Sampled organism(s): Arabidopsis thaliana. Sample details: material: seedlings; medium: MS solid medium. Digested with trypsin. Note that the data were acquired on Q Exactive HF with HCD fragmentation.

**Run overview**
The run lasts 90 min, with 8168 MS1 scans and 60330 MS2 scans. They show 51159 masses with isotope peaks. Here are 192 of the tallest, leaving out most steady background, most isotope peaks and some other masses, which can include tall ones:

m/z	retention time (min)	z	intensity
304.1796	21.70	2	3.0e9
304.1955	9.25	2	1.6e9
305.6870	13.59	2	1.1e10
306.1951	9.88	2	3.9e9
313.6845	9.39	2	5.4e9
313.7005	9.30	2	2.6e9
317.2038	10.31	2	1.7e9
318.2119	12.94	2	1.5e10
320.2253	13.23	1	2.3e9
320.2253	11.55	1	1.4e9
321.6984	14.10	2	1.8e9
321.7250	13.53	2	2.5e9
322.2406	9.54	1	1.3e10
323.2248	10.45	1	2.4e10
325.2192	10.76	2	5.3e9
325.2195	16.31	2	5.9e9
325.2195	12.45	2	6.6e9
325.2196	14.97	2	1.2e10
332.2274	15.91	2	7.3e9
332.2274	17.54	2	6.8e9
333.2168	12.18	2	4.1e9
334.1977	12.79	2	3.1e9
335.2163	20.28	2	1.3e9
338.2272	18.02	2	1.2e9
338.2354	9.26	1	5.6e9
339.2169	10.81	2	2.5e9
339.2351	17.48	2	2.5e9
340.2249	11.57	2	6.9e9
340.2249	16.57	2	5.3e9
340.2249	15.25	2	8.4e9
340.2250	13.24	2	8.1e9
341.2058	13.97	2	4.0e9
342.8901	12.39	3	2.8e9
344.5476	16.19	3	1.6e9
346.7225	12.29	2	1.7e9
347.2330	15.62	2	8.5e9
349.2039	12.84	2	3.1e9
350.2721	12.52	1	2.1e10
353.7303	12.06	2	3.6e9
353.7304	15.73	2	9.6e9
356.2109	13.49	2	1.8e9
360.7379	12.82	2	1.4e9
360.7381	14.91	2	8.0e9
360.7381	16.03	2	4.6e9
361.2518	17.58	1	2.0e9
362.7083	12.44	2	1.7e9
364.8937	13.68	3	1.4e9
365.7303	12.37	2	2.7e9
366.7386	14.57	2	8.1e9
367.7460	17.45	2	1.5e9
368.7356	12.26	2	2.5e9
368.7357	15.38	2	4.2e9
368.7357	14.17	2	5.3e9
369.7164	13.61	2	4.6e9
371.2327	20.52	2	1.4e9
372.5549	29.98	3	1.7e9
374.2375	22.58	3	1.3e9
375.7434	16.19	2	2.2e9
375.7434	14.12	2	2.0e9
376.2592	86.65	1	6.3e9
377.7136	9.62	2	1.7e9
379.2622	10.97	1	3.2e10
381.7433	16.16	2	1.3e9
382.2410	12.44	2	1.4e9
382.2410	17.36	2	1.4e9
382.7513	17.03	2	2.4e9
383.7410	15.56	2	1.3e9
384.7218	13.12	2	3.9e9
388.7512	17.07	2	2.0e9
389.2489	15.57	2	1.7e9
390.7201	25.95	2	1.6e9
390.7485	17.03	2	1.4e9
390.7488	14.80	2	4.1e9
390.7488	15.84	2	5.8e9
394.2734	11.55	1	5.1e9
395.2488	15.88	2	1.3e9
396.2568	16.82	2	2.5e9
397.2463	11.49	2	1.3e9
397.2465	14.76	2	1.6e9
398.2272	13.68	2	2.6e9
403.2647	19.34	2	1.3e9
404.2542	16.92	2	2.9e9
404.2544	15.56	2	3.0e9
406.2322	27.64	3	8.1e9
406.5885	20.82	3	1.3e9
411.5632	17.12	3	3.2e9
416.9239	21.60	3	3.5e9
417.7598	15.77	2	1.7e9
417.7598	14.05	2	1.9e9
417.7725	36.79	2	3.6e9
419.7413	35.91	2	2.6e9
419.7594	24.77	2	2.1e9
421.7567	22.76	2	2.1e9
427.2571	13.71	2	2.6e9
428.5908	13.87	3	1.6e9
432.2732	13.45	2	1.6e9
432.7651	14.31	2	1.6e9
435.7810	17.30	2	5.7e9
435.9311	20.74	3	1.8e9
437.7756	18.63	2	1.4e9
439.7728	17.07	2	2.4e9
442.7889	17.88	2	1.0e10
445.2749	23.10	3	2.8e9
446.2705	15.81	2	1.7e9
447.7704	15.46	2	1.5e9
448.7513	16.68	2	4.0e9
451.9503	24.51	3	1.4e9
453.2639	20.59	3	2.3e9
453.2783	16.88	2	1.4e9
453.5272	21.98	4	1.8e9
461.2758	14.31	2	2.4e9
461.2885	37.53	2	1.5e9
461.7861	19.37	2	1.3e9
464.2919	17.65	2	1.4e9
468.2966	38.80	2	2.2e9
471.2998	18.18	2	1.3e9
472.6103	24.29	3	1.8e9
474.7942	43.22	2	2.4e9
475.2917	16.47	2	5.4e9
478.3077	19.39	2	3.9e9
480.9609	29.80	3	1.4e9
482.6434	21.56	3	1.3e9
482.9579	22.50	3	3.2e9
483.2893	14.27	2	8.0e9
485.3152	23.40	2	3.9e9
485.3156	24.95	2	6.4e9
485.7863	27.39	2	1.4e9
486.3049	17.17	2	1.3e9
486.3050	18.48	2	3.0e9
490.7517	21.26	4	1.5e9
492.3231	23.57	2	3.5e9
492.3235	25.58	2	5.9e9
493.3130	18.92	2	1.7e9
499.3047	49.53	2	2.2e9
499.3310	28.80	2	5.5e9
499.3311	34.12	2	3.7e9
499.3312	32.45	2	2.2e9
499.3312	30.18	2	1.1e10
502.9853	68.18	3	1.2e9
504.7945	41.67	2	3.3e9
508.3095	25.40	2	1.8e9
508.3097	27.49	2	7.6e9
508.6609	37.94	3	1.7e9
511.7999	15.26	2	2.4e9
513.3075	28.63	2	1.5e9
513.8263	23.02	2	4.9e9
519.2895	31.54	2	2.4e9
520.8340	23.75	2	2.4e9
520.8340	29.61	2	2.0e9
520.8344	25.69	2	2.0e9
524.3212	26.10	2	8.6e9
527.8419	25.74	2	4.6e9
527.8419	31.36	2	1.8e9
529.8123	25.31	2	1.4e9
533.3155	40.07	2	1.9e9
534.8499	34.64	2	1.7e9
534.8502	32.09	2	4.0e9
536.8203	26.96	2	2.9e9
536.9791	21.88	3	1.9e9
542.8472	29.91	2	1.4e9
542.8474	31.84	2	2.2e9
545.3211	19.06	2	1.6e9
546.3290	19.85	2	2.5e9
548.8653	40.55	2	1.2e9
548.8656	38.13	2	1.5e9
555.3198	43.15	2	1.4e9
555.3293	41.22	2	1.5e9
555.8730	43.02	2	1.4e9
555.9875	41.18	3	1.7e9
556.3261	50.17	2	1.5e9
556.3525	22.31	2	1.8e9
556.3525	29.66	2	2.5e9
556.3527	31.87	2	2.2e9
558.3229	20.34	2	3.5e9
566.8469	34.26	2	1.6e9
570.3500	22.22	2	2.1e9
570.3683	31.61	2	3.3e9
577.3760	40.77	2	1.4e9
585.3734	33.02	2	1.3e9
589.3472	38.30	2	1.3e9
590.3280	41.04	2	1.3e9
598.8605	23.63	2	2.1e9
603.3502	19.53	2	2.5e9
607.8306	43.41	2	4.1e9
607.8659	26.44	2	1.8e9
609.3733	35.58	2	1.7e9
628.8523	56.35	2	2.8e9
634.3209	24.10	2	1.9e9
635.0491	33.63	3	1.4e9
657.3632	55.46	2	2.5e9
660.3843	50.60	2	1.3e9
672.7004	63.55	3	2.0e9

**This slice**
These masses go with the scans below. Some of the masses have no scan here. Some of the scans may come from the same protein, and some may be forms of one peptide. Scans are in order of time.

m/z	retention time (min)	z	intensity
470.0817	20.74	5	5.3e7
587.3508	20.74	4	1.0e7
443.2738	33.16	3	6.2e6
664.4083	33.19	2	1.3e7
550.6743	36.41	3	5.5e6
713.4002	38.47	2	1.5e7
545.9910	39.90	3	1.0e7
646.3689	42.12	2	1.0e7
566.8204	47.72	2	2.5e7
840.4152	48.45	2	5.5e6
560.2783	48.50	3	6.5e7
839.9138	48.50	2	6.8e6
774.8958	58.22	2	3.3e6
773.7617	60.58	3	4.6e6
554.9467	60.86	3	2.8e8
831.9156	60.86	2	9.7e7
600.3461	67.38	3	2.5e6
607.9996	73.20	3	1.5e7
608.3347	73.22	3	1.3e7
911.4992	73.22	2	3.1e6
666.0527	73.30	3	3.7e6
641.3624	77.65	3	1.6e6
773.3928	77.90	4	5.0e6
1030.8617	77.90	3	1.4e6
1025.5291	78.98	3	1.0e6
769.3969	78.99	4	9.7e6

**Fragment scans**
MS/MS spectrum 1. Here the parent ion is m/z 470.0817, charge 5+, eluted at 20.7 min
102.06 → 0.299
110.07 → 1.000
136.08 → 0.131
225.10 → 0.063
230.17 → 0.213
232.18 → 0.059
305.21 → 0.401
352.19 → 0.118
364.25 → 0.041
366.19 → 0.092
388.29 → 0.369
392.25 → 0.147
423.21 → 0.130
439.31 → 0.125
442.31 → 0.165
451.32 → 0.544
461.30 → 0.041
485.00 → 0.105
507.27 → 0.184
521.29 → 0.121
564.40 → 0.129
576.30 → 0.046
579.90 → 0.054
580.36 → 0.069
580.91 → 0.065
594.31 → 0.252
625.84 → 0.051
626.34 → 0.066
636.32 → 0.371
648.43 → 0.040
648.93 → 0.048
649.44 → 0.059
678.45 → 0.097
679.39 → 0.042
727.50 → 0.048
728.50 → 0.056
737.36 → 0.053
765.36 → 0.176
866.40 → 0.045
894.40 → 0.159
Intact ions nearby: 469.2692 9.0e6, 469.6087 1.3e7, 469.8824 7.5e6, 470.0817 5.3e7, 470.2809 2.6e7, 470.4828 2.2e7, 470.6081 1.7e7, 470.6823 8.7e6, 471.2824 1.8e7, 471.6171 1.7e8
Matched peaks:
Imm-E 102.06
Imm-H 110.07
intact tag 305.21
a1 364.25
b1 392.25
y3^3 439.31
y2^2 442.31
y1 451.32
y4^3 485.00
b2 521.29
b3 636.32
a4 737.36
b4 765.36
a5 866.40
b5 894.40
Ranked matches:
* (+304.21)-SEDEEHK(+304.21)K(+304.21)K(+304.21) [99%]

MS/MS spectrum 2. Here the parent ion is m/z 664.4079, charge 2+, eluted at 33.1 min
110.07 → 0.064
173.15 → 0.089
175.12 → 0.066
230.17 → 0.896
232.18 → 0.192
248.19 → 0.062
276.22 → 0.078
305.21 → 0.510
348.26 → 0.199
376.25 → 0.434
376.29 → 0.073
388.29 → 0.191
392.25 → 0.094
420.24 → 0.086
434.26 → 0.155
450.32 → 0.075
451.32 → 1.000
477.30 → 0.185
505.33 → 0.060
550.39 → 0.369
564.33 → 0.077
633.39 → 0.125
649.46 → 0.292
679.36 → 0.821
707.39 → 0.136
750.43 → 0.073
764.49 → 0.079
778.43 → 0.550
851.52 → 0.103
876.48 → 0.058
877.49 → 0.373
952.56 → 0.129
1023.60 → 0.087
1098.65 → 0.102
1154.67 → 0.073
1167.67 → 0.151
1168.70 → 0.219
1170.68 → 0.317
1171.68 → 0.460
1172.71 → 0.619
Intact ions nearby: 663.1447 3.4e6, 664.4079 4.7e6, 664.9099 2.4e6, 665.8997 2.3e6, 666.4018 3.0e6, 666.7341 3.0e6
Matched peaks:
intact tag 305.21
a1 348.26
b1 376.25
y1 451.32
b2 477.30
y2 550.39
b3 564.33
y3 649.46
b4 679.36
a5 750.43
y4 764.49
b5 778.43
y5 851.52
b6 877.49
y6 952.56
Ranked matches:
* (+304.21)-ATSDVVK(+304.21) [99%]

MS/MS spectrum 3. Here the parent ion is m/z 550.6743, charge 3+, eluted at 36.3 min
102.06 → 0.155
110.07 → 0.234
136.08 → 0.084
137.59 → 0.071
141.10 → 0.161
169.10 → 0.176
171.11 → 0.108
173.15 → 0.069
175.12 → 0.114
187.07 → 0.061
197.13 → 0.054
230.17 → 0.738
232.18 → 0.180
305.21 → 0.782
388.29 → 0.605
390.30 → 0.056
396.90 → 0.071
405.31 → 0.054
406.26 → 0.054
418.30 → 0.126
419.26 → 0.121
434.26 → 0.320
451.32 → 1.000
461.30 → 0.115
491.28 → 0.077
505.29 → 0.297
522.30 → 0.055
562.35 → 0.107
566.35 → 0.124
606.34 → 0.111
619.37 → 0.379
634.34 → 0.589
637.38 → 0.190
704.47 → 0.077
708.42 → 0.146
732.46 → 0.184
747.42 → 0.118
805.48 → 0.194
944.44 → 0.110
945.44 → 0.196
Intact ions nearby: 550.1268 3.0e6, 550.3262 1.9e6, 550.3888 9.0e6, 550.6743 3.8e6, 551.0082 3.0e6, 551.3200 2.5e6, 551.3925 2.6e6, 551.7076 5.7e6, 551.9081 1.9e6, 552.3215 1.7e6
Matched peaks:
Imm-E 102.06
b2 171.11
intact tag 305.21
y1 451.32
y2 566.35
y3-H2O 619.37
y3 637.38
a4 704.47
y4 708.42
b4 732.46
y5 805.48
Ranked matches:
* IGEK(+304.21)LPAADK(+304.21) [99%]

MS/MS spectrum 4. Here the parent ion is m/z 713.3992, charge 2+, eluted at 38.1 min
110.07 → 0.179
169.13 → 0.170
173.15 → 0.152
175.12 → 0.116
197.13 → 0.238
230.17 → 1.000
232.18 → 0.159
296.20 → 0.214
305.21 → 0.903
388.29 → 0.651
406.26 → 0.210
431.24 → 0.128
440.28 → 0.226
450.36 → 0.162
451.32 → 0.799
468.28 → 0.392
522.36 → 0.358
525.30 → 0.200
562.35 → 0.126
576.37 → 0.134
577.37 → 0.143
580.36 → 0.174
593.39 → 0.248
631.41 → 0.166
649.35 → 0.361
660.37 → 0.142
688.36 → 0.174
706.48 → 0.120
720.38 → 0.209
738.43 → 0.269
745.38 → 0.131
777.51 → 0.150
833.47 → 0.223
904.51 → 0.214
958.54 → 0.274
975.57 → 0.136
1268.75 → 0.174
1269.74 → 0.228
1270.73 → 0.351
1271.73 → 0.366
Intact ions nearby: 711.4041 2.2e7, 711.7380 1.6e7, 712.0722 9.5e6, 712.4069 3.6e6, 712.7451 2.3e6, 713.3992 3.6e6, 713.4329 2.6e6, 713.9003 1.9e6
Matched peaks:
intact tag 305.21
a1 440.28
y1 451.32
b1 468.28
b2 525.30
y2-H2O 562.35
y2 580.36
a3 660.37
b3 688.36
y4 738.43
b4 745.38
Ranked matches:
* (+304.21)-YGYGTEK(+304.21) [99%]

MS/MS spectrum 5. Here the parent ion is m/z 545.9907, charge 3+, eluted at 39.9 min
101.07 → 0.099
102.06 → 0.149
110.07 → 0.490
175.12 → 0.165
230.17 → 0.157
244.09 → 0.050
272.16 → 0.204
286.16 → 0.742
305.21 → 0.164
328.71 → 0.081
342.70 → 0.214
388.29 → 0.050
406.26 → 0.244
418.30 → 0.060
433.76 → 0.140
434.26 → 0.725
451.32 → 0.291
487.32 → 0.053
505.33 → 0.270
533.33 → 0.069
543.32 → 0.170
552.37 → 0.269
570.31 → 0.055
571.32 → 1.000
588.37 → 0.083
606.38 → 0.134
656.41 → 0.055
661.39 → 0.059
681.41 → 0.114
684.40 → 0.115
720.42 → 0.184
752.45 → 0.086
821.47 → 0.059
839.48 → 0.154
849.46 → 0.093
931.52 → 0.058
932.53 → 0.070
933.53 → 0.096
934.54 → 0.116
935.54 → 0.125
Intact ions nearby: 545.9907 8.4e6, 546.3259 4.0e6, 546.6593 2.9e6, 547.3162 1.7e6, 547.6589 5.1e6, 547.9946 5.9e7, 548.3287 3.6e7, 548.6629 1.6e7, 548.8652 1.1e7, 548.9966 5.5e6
Matched peaks:
Imm-E 102.06
Imm-H 110.07
b2^2 286.16
intact tag 305.21
b3^2 342.70
a1 406.26
b5-H2O^2 433.76
b1 434.26
y1 451.32
y7^2 533.33
a2 543.32
y2 552.37
b2 571.32
a3 656.41
y3 681.41
b3 684.40
y4 752.45
y5-H2O 821.47
y5 839.48
y6-NH3 935.54
Ranked matches:
* (+304.21)-EHLLSAETK(+304.21) [99%]

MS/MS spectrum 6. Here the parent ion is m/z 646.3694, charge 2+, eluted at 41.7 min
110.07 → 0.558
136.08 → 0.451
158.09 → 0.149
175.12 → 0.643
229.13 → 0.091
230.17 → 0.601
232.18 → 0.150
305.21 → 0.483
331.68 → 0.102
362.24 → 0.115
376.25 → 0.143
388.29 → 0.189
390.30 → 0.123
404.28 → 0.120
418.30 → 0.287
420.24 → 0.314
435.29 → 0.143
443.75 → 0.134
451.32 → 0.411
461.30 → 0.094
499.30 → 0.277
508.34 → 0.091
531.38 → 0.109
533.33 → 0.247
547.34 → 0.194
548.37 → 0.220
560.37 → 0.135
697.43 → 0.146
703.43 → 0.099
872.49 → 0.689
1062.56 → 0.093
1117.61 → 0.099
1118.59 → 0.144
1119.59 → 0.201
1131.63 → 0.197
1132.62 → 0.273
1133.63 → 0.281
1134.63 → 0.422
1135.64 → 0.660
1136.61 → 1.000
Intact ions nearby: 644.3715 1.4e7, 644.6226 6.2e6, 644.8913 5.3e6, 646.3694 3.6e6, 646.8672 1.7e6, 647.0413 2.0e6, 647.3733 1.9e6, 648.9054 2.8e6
Matched peaks:
y1-NH3 158.09
y1 175.12
y2-NH3 229.13
intact tag 305.21
b1 420.24
b2 533.33
b4 703.43
y9 872.49
b9 1117.61
Ranked matches:
* (+304.21)-DLLGNSAAAR [90%]

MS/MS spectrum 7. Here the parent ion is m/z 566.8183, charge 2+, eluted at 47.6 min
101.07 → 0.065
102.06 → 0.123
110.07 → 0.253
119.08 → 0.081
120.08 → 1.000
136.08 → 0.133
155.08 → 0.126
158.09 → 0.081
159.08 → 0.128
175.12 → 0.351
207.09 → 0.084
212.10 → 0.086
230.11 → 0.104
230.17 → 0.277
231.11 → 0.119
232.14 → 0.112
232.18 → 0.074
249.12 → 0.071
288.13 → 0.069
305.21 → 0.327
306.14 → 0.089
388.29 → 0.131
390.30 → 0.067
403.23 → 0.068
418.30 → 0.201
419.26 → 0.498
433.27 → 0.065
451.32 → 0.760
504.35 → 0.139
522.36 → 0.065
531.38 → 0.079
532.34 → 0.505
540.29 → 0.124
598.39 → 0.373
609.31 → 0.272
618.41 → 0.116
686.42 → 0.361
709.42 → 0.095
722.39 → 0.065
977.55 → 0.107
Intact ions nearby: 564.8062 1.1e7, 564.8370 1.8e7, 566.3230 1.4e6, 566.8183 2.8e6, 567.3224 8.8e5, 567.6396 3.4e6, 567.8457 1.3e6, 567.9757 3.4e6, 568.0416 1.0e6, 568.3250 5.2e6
Matched peaks:
Imm-Q 101.07
Imm-F 120.08
b2 159.08
b3-H2O 288.13
intact tag 305.21
b3 306.14
y1 451.32
y2 598.39
y3-NH3 709.42
Ranked matches:
* TGFTQFK(+304.21) [95%]

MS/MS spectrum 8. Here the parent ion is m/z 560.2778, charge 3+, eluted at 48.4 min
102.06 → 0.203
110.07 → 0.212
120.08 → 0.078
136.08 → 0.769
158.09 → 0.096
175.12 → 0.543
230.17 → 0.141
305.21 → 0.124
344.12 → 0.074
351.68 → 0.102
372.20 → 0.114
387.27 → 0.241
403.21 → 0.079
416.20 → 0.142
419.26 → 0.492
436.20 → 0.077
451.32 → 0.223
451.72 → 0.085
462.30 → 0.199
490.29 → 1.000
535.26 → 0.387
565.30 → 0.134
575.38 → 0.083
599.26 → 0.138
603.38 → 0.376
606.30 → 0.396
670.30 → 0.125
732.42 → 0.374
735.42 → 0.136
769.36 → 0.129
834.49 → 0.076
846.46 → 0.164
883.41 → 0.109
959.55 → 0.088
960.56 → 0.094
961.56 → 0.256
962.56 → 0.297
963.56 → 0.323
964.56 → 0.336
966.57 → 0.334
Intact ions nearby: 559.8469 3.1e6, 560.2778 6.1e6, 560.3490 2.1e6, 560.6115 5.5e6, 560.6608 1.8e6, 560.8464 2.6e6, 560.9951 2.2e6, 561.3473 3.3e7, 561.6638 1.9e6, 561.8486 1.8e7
Matched peaks:
Imm-E 102.06
Imm-Y 136.08
y1-NH3 158.09
y1 175.12
intact tag 305.21
y3-CH4SO 372.20
b1 419.26
y3 436.20
a2 462.30
b2 490.29
y4-CH4SO 535.26
a3 575.38
y4 599.26
b3 603.38
y5-CH4SO 606.30
y5 670.30
b4 732.42
y6-CH4SO 769.36
b5 846.46
y7-CH4SO 883.41
Ranked matches:
* (+304.21)-NALENYAYNM(+15.99)R [99%]

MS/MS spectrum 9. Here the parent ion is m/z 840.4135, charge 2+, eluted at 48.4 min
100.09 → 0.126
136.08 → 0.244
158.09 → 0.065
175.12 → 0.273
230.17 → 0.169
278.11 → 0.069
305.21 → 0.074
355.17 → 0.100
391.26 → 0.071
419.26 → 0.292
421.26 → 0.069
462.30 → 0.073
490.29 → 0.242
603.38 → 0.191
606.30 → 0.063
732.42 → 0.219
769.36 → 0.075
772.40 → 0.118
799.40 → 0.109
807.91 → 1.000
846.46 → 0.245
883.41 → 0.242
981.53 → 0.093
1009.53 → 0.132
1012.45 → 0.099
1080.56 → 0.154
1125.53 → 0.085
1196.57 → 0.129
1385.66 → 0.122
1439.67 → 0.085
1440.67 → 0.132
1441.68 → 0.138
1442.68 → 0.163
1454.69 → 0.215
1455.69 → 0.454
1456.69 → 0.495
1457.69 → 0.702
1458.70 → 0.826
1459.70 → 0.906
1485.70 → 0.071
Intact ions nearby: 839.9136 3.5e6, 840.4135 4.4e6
Matched peaks:
Imm-Y 136.08
y1-NH3 158.09
y1 175.12
intact tag 305.21
a1 391.26
b1 419.26
a2 462.30
b2 490.29
b3 603.38
y5-CH4SO 606.30
b4 732.42
y6-CH4SO 769.36
p-CH4SO^2 807.91
b5 846.46
y7-CH4SO 883.41
a6 981.53
b6 1009.53
y8-CH4SO 1012.45
b7 1080.56
y9-CH4SO 1125.53
y10-CH4SO 1196.57
Ranked matches:
* (+304.21)-NALENYAYNM(+15.99)R at M+1 [99%]

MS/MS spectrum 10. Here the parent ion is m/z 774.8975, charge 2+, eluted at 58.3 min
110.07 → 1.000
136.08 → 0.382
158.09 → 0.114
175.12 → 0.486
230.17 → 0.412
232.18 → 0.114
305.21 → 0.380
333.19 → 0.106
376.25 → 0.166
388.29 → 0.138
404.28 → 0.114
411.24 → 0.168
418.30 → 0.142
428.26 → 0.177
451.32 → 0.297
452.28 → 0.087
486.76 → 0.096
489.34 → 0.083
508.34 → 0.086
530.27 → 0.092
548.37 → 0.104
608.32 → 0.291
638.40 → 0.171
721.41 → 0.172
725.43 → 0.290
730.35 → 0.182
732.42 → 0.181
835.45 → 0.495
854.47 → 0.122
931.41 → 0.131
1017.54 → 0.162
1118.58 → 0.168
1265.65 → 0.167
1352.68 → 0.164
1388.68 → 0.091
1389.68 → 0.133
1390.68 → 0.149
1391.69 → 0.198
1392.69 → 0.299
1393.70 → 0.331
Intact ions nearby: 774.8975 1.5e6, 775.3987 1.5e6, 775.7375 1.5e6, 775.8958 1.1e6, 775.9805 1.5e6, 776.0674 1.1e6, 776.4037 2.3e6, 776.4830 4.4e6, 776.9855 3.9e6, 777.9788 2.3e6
Matched peaks:
Imm-Y 136.08
y1-NH3 158.09
y1 175.12
intact tag 305.21
b1 376.25
b2 489.34
b4 732.42
y7 931.41
Ranked matches:
* (+304.21)-ALENYAYNMR [99%]

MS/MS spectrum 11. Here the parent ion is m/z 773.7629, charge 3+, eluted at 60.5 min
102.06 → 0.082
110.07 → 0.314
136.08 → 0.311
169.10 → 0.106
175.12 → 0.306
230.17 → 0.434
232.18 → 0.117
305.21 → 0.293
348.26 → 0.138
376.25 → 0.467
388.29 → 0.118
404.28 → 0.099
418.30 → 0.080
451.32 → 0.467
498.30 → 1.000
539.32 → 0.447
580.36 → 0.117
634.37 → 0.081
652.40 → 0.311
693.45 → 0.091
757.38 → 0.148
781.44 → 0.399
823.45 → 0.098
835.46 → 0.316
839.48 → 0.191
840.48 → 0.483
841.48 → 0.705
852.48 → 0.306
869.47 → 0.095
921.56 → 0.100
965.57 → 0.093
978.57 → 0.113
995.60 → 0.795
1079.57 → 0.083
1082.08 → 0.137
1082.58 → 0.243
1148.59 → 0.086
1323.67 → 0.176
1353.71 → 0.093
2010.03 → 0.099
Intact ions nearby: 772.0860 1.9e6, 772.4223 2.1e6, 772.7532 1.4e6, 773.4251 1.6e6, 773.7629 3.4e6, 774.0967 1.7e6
Matched peaks:
Imm-E 102.06
Imm-H 110.07
intact tag 305.21
y1 451.32
y2 580.36
b3 634.37
y3 693.45
b11^2 757.38
y5 921.56
b8 1148.59
Ranked matches:
* (+304.21)-SELQGTNNHLDLLEK(+304.21) [90%]
Apparently also in the isolation window: (+304.21)-AYIEALNEDPK(+304.21)QYR (3+, m/z 773.43): y1 175.12, b2 539.32, b3 652.40, b4 781.44, b5 852.48, b6 965.57, y5 995.60, b9 1323.67, y8 1353.71

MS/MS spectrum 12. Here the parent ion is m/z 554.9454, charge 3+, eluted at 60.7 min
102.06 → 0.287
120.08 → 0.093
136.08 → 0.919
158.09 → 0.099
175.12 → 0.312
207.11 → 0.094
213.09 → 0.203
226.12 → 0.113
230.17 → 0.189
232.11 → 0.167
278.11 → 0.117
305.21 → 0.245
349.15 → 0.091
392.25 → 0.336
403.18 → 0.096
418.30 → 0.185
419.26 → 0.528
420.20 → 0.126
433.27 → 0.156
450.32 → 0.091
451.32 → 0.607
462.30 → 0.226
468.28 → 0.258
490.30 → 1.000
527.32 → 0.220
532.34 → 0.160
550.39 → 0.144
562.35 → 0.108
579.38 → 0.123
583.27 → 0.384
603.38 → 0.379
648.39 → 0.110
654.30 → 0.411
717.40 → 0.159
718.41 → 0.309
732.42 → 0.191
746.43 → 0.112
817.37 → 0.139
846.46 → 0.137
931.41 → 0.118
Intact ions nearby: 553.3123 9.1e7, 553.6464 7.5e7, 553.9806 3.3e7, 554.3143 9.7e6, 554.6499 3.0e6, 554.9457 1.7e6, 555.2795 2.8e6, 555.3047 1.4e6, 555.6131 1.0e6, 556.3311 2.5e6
Compared with scan 8, this peptide measures about 16.00 Da lighter. The peaks in common include scan 8's b1, b2, b3, b4, b5 and y1. Moved by the same mass: that scan's y3 to 420.20, y4 to 583.27, y5 to 654.30.
Matched peaks:
Imm-E 102.06
Imm-Y 136.08
y1-NH3 158.09
y1 175.12
int NY 278.11
intact tag 305.21
int NYA 349.15
y3-NH3 403.18
b1 419.26
y3 420.20
a2 462.30
b2 490.30
y4 583.27
b3 603.38
y5 654.30
b4 732.42
y6 817.37
b5 846.46
y7 931.41
Ranked matches:
* (+304.21)-NALENYAYNMR [99%]

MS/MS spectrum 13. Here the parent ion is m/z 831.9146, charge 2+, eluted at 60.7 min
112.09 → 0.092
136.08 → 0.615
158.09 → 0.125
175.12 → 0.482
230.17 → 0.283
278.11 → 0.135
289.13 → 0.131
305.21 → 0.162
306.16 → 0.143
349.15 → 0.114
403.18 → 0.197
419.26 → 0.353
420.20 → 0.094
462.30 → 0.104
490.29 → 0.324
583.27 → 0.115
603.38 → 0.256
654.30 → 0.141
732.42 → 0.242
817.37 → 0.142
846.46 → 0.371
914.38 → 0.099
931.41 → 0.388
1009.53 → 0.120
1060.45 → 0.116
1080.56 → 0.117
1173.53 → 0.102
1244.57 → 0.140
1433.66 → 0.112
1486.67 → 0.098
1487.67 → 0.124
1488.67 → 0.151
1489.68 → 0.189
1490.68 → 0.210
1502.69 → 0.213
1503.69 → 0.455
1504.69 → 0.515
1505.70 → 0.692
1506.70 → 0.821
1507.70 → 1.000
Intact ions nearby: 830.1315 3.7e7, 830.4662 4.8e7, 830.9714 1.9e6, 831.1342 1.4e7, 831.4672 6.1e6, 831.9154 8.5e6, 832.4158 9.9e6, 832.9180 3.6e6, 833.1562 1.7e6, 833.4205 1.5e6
The same neutral mass as scan 12, in a different charge state and at about the same time. Shared peaks include that scan's b4, b5, y1, y3, y4, y5, y6 and y7.
Matched peaks:
Imm-R-NH3 112.09
Imm-Y 136.08
y1-NH3 158.09
y1 175.12
int NY 278.11
y2-NH3 289.13
intact tag 305.21
y2 306.16
int NYA 349.15
y3-NH3 403.18
b1 419.26
y3 420.20
a2 462.30
b2 490.29
y4 583.27
b3 603.38
y5 654.30
b4 732.42
y6 817.37
b5 846.46
y7-NH3 914.38
y7 931.41
b6 1009.53
y8 1060.45
b7 1080.56
y9 1173.53
y10 1244.57
Ranked matches:
* (+304.21)-NALENYAYNMR [99%]

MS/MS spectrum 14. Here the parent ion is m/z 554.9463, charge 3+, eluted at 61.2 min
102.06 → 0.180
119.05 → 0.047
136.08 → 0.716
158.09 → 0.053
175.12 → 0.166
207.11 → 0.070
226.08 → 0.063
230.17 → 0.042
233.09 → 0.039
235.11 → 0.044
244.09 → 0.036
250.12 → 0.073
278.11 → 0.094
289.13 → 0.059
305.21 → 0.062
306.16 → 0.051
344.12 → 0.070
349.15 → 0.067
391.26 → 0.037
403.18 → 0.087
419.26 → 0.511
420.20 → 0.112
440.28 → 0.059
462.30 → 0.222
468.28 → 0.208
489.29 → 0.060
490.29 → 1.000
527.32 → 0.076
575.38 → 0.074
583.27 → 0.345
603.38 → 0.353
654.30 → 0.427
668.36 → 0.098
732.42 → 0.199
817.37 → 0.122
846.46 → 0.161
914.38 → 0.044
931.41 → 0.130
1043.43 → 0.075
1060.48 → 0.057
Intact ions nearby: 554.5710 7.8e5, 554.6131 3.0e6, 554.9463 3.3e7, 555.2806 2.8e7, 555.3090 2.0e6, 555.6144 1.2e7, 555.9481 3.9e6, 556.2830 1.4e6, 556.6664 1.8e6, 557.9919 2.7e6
The same neutral mass as scan 13, in a different charge state and at about the same time. The peaks in common include that scan's b5, y1, y2, y3, y4, y5, y6 and y7.
Matched peaks:
Imm-E 102.06
Imm-Y 136.08
y1-NH3 158.09
y1 175.12
int YA-CO 207.11
int EN-H2O 226.08
int YA 235.11
int EN 244.09
int NY-CO 250.12
int NY 278.11
y2-NH3 289.13
intact tag 305.21
y2 306.16
int NYA 349.15
a1 391.26
y3-NH3 403.18
b1 419.26
y3 420.20
a2 462.30
b2 490.29
a3 575.38
y4 583.27
b3 603.38
y5 654.30
b4 732.42
y6 817.37
b5 846.46
y7-NH3 914.38
y7 931.41
y8-NH3 1043.43
Ranked matches:
* (+304.21)-NALENYAYNMR [99%]

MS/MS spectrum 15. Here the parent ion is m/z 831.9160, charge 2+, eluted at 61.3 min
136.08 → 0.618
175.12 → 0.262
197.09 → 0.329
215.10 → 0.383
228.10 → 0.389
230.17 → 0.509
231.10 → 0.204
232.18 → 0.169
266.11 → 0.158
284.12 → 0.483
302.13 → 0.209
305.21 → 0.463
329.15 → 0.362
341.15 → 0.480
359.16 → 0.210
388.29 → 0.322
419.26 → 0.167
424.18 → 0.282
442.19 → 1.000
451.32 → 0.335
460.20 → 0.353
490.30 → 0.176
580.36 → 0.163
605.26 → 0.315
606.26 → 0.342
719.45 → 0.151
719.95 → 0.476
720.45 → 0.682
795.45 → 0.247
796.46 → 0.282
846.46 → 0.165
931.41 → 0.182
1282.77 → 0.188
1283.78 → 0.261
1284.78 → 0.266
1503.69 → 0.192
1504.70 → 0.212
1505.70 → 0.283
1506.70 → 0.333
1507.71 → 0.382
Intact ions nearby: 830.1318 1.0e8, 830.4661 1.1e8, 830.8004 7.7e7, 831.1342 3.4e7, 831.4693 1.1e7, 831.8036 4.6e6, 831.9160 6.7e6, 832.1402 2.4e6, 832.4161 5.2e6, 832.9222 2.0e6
Same neutral mass as scan 14, in a different charge state and at about the same time. Recurring here: scan 14's b1, b2, b5, y1 and y7.
Matched peaks:
Imm-Y 136.08
y1 175.12
intact tag 305.21
b1 419.26
b2 490.30
b5 846.46
y7 931.41
Ranked matches:
* (+304.21)-NALENYAYNMR [90%]

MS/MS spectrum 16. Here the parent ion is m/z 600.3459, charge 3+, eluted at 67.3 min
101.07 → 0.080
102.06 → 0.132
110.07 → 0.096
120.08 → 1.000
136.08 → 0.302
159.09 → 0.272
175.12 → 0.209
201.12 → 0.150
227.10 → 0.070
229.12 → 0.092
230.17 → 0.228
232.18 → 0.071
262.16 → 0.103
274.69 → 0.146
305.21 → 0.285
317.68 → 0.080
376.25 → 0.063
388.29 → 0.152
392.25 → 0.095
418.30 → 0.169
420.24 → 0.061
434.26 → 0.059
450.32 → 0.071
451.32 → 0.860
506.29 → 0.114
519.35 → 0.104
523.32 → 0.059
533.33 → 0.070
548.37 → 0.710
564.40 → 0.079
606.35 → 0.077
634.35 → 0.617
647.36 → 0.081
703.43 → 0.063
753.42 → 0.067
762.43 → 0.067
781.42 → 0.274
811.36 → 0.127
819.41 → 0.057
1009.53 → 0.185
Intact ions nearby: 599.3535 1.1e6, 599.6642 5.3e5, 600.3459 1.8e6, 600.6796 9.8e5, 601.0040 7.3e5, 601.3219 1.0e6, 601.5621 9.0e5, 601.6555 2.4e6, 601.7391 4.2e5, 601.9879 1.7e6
Matched peaks:
Imm-Q 101.07
Imm-E 102.06
Imm-F 120.08
int ID-CO 201.12
int EP 227.10
int ID 229.12
y2^2 274.69
intact tag 305.21
b1 392.25
y1 451.32
b2 506.29
y2 548.37
a3 606.35
b3 634.35
a4 753.42
b4 781.42
b6 1009.53
Ranked matches:
* (+304.21)-SNQFIDLEPK(+304.21) [99%]

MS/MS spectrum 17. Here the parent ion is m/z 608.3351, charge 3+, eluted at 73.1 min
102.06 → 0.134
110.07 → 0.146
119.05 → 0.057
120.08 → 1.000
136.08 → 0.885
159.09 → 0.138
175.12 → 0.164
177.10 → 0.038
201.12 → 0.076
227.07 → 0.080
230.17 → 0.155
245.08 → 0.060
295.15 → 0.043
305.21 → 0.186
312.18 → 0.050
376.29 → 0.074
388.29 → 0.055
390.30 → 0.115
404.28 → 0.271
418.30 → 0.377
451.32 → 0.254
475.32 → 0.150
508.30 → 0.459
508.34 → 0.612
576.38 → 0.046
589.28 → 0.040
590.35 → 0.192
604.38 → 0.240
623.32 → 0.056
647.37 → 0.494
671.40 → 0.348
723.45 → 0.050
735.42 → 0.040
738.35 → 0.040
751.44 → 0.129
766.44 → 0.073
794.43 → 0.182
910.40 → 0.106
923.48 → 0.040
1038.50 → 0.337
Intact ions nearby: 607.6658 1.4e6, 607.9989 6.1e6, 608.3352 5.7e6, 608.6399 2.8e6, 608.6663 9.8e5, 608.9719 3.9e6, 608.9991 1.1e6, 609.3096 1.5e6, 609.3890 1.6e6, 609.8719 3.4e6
Matched peaks:
Imm-E 102.06
Imm-F 120.08
Imm-Y 136.08
int ED-H2O 227.07
int ED 245.08
intact tag 305.21
a1 376.29
b1 404.28
y1 451.32
b2 475.32
y2 508.34
b3 590.35
b4 647.37
y3 671.40
a5 766.44
b5 794.43
b6 923.48
b7 1038.50
Ranked matches:
* (+304.21)-VADGFEDIYGK(+304.21) at M+1 [99%]

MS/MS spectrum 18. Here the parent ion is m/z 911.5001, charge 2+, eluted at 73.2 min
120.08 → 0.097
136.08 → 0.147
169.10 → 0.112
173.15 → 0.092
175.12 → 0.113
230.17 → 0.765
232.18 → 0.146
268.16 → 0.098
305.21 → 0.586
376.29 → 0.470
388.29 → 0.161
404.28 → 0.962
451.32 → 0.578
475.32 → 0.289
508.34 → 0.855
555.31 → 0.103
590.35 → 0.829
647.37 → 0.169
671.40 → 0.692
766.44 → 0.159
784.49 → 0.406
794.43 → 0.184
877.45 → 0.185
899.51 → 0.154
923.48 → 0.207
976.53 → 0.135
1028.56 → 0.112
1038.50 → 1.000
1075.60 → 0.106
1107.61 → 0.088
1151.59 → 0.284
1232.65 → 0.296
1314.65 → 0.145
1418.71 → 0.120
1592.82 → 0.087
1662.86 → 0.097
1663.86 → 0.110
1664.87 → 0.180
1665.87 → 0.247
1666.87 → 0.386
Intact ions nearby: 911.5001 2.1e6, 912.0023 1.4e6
Matched peaks:
Imm-F 120.08
Imm-Y 136.08
intact tag 305.21
a1 376.29
b1 404.28
y1 451.32
b2 475.32
y2 508.34
b3 590.35
b4 647.37
y3 671.40
a5 766.44
y4 784.49
b5 794.43
y5 899.51
b6 923.48
y6 1028.56
b7 1038.50
b8 1151.59
y8 1232.65
b9 1314.65
y10 1418.71
Ranked matches:
* (+304.21)-VADGFEDIYGK(+304.21) [99%]

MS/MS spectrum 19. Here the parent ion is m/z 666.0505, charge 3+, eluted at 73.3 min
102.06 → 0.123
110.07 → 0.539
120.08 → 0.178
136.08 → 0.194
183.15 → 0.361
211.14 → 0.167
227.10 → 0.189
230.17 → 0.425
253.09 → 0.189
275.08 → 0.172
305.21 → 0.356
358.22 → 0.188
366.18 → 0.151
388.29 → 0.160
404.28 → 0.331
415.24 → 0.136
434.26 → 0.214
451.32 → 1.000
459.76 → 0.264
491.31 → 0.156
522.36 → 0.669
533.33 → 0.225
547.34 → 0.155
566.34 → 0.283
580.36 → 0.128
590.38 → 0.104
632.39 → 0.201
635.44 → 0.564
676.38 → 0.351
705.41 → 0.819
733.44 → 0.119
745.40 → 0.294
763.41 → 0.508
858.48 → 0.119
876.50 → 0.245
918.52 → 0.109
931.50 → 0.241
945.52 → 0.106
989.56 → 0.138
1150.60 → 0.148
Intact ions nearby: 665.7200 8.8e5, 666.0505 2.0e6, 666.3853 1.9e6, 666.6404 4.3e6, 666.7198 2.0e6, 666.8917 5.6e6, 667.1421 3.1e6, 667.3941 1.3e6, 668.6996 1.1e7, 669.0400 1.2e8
Matched peaks:
Imm-E 102.06
intact tag 305.21
b1 434.26
y1 451.32
y2 522.36
b2 547.34
y3 635.44
b3 676.38
b4-H2O 745.40
b4 763.41
b5-H2O 858.48
b5 876.50
Ranked matches:
* (+304.21)-ELESIC(+57.02)NPIIAK(+304.21) at M+1 [55%]
* (+304.21)-ELESIC(+57.02)N(+0.98)PIIAK(+304.21) [45%]
Deamidation and a 13C precursor both add about 1 Da.

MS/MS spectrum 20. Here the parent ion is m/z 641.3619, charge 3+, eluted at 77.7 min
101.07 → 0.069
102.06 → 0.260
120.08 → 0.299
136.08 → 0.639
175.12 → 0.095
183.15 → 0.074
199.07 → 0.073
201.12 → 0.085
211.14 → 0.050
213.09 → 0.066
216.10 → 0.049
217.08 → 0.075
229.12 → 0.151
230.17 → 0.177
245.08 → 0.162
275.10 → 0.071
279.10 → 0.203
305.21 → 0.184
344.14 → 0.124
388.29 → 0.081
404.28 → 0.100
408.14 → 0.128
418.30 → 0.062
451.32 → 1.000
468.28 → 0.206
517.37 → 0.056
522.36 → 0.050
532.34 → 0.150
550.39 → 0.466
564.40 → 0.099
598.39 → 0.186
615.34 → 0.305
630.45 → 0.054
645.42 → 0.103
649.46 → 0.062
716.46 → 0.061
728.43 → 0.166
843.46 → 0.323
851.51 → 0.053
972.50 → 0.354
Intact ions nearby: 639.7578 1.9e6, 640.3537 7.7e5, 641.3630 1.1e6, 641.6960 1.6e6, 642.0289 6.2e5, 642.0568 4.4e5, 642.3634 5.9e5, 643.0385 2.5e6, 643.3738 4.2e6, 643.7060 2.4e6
Matched peaks:
Imm-E 102.06
Imm-F 120.08
Imm-Y 136.08
int LD-CO 201.12
int DE-CO 217.08
int LD 229.12
int DE 245.08
intact tag 305.21
int DEV 344.14
y1 451.32
b1 468.28
y2 550.39
b2 615.34
y3 649.46
b3 728.43
b4 843.46
y5 851.51
b5 972.50
Ranked matches:
* (+304.21)-YFLDEVSDVVK(+304.21) [99%]

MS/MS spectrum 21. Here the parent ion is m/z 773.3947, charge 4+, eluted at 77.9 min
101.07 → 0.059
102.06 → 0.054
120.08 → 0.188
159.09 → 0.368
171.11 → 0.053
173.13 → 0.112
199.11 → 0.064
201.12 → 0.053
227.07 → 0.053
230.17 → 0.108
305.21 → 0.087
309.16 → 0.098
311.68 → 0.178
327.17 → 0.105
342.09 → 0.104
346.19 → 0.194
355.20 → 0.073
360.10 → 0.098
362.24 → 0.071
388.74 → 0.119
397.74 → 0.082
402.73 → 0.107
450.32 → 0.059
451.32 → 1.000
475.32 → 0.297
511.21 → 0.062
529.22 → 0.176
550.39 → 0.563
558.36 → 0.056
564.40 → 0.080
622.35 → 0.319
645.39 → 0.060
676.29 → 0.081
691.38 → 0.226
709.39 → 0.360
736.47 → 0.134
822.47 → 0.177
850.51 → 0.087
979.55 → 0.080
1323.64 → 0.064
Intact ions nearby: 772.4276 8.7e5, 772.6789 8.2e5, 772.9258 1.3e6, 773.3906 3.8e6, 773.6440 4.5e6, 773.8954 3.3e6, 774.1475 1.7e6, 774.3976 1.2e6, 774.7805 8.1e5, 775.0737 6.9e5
Matched peaks:
Imm-Q 101.07
Imm-E 102.06
Imm-F 120.08
Imm-W 159.09
int PT-CO 171.11
int SI-CO 173.13
int PT 199.11
int SI 201.12
intact tag 305.21
int PTQ-H2O 309.16
int PTQ 327.17
int EDD-H2O 342.09
int EDD 360.10
b1 362.24
y1 451.32
b2 475.32
int PTQSD 529.22
y2 550.39
b3-CH4SO 558.36
b3 622.35
b4-CH4SO 645.39
int PTQSDF 676.29
b4-H2O 691.38
b4 709.39
y3 736.47
b5 822.47
y4 850.51
y5 979.55
b10 1323.64
Ranked matches:
* (+304.21)-GLM(+15.99)SIEDDAAPTQSDFIENWVK(+304.21) [99%]

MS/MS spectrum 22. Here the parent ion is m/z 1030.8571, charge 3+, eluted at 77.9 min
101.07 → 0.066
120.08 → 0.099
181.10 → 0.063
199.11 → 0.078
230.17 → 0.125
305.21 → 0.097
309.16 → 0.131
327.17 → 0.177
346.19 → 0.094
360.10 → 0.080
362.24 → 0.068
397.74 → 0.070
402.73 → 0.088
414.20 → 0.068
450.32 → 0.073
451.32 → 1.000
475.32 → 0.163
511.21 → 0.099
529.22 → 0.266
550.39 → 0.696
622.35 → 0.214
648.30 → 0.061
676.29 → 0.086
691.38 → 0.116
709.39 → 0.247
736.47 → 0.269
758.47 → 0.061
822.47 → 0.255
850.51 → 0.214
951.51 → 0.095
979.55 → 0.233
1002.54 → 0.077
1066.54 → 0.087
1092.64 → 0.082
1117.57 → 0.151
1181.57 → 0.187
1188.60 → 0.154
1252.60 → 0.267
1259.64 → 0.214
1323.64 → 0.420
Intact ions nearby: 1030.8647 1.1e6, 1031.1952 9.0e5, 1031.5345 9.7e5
Same neutral mass as scan 21, at another charge and at about the same time. The peaks in common include scan 21's b4, b5, b10, y1, y2, y3, y4 and y5.
Matched peaks:
Imm-Q 101.07
Imm-F 120.08
int PT-H2O 181.10
int PT 199.11
intact tag 305.21
int PTQ-H2O 309.16
int PTQ 327.17
int EDD 360.10
b1 362.24
int PTQS 414.20
y1 451.32
b2 475.32
int PTQSD 529.22
y2 550.39
b3 622.35
int PTQSDF 676.29
b4-H2O 691.38
b4 709.39
y3 736.47
b5-CH4SO 758.47
b5 822.47
y4 850.51
b6 951.51
y5 979.55
b7-CH4SO 1002.54
b7 1066.54
y6 1092.64
b8-CH4SO 1117.57
b8 1181.57
b9-CH4SO 1188.60
b9 1252.60
b10-CH4SO 1259.64
b10 1323.64
Ranked matches:
* (+304.21)-GLM(+15.99)SIEDDAAPTQSDFIENWVK(+304.21) [99%]

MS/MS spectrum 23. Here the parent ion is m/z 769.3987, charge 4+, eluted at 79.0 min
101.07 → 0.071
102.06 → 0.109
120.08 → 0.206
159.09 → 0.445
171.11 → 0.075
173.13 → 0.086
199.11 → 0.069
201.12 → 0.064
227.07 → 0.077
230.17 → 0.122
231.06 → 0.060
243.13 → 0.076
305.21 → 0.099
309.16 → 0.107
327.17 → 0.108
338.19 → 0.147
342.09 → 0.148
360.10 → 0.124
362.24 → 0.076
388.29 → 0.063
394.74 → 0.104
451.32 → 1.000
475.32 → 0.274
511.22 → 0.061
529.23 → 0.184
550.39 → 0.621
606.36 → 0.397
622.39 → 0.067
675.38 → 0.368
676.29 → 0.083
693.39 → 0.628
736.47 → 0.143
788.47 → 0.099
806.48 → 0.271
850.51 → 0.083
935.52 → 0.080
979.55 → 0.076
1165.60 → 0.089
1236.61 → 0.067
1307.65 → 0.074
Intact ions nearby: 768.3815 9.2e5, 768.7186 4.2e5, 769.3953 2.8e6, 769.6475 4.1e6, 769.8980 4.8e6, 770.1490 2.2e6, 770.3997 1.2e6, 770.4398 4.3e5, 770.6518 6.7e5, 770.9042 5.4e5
Relative to scan 22, the neutral mass is about 15.98 Da lighter. Recurring here: scan 22's b1, b2, y1, y2, y3, y4 and y5. Moved by the same mass: scan 22's b3 to 606.36, b4 to 693.39, b5 to 806.48, b6 to 935.52, b9 to 1236.61.
Matched peaks:
Imm-Q 101.07
Imm-E 102.06
Imm-F 120.08
Imm-W 159.09
int PT-CO 171.11
int SI-CO 173.13
int PT 199.11
int SI 201.12
int DD 231.06
int IE 243.13
intact tag 305.21
int PTQ-H2O 309.16
int PTQ 327.17
int EDD-H2O 342.09
int EDD 360.10
b1 362.24
y1 451.32
b2 475.32
int PTQSD 529.23
y2 550.39
b3 606.36
b4-H2O 675.38
int PTQSDF 676.29
b4 693.39
y3 736.47
b5-H2O 788.47
b5 806.48
y4 850.51
b6 935.52
y5 979.55
b9 1236.61
b10 1307.65
Ranked matches:
* (+304.21)-GLMSIEDDAAPTQSDFIENWVK(+304.21) [99%]

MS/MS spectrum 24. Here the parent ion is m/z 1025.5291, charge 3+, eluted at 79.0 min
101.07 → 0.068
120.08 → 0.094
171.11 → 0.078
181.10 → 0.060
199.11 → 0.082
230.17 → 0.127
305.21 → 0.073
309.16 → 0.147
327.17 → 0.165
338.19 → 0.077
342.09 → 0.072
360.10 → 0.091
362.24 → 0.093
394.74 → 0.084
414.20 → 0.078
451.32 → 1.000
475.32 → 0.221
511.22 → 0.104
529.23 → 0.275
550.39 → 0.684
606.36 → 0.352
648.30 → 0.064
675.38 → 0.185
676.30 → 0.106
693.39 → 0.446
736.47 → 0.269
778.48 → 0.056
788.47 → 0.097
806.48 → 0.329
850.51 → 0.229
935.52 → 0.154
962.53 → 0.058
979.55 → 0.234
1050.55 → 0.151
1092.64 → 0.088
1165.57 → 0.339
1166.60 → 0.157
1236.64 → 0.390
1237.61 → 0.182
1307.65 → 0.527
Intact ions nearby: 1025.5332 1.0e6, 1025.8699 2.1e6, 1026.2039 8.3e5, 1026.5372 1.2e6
The same neutral mass as scan 23, at another charge and at about the same time. Shared peaks include that scan's b5, b6, b10, y1, y2, y3, y4 and y5.
Matched peaks:
Imm-Q 101.07
Imm-F 120.08
int PT-CO 171.11
int PT-H2O 181.10
int PT 199.11
intact tag 305.21
int PTQ-H2O 309.16
int PTQ 327.17
int EDD-H2O 342.09
int EDD 360.10
b1 362.24
int PTQS 414.20
y1 451.32
b2 475.32
int PTQSD 529.23
y2 550.39
b3 606.36
b4-H2O 675.38
int PTQSDF 676.30
b4 693.39
y3 736.47
a5 778.48
b5-H2O 788.47
b5 806.48
y4 850.51
b6 935.52
y5-NH3 962.53
y5 979.55
b7 1050.55
y6 1092.64
b8 1165.57
b10 1307.65
Ranked matches:
* (+304.21)-GLMSIEDDAAPTQSDFIENWVK(+304.21) [99%]

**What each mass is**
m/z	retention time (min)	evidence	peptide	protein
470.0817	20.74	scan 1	(+304.21)-SEDEEHK(+304.21)K(+304.21)K(+304.21)	HSP70-1 (or a close relative)
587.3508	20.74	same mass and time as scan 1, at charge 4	(+304.21)-SEDEEHK(+304.21)K(+304.21)K(+304.21)	HSP70-1 (or a close relative)
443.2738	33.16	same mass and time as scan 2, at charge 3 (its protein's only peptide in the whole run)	(+304.21)-ATSDVVK(+304.21)	TEB (rests on one peptide)
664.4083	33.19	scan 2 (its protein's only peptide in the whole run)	(+304.21)-ATSDVVK(+304.21)	TEB (rests on one peptide)
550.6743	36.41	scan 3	IGEK(+304.21)LPAADK(+304.21)	HSP70-1 (or a close relative)
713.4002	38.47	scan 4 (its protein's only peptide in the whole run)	(+304.21)-YGYGTEK(+304.21)	VSP2 (rests on one peptide)
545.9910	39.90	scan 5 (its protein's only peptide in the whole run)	(+304.21)-EHLLSAETK(+304.21)	VPS36 (rests on one peptide)
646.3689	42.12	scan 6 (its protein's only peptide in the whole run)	(+304.21)-DLLGNSAAAR	PAP2 (rests on one peptide)
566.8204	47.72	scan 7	TGFTQFK(+304.21)	BCA4
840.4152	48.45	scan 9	(+304.21)-NALENYAYNM(+15.99)R at M+1	HSP70-1 (or a close relative)
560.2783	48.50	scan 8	(+304.21)-NALENYAYNM(+15.99)R	HSP70-1 (or a close relative)
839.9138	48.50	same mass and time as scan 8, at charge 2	(+304.21)-NALENYAYNM(+15.99)R	HSP70-1 (or a close relative)
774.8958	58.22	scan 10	(+304.21)-ALENYAYNMR	HSP70-1 (or a close relative)
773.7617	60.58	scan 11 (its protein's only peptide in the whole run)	(+304.21)-SELQGTNNHLDLLEK(+304.21)	BLOS2 (rests on one peptide)
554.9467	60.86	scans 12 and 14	(+304.21)-NALENYAYNMR	HSP70-1 (or a close relative)
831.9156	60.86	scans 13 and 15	(+304.21)-NALENYAYNMR	HSP70-1 (or a close relative)
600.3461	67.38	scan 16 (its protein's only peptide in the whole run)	(+304.21)-SNQFIDLEPK(+304.21)	At4g27120 (rests on one peptide)
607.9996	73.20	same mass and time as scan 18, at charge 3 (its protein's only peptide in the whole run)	(+304.21)-VADGFEDIYGK(+304.21)	DUF6737 domain-containing protein (A0A5S9XPA5) (rests on one peptide)
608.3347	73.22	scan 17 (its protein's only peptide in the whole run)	(+304.21)-VADGFEDIYGK(+304.21) at M+1	DUF6737 domain-containing protein (A0A5S9XPA5) (rests on one peptide)
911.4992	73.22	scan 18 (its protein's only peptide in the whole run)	(+304.21)-VADGFEDIYGK(+304.21)	DUF6737 domain-containing protein (A0A5S9XPA5) (rests on one peptide)
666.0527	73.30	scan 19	(+304.21)-ELESIC(+57.02)NPIIAK(+304.21) at M+1 (uncertain)	HSP70-1 (or a close relative)
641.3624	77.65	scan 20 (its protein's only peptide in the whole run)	(+304.21)-YFLDEVSDVVK(+304.21)	TPS10 (rests on one peptide)
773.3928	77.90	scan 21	(+304.21)-GLM(+15.99)SIEDDAAPTQSDFIENWVK(+304.21)	BCA4
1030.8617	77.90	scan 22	(+304.21)-GLM(+15.99)SIEDDAAPTQSDFIENWVK(+304.21)	BCA4
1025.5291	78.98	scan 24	(+304.21)-GLMSIEDDAAPTQSDFIENWVK(+304.21)	BCA4
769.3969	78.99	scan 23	(+304.21)-GLMSIEDDAAPTQSDFIENWVK(+304.21)	BCA4

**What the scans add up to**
- Scans 1, 3, 8, 9, 10, 12, 13, 14, 15 and 19: 5 peptides of Heat shock 70 kDa protein 1 (HSP70-1, P22953). These scans cover residues 533-541, 546-556, 564-573 and 604-615 of its 651 residues. Each could also come from a close relative.
- Scans 7, 21, 22, 23 and 24: 2 peptides of Beta carbonic anhydrase 4 (BCA4, Q94CE4). These scans cover residues 76-82 and 177-198 of its 280 residues.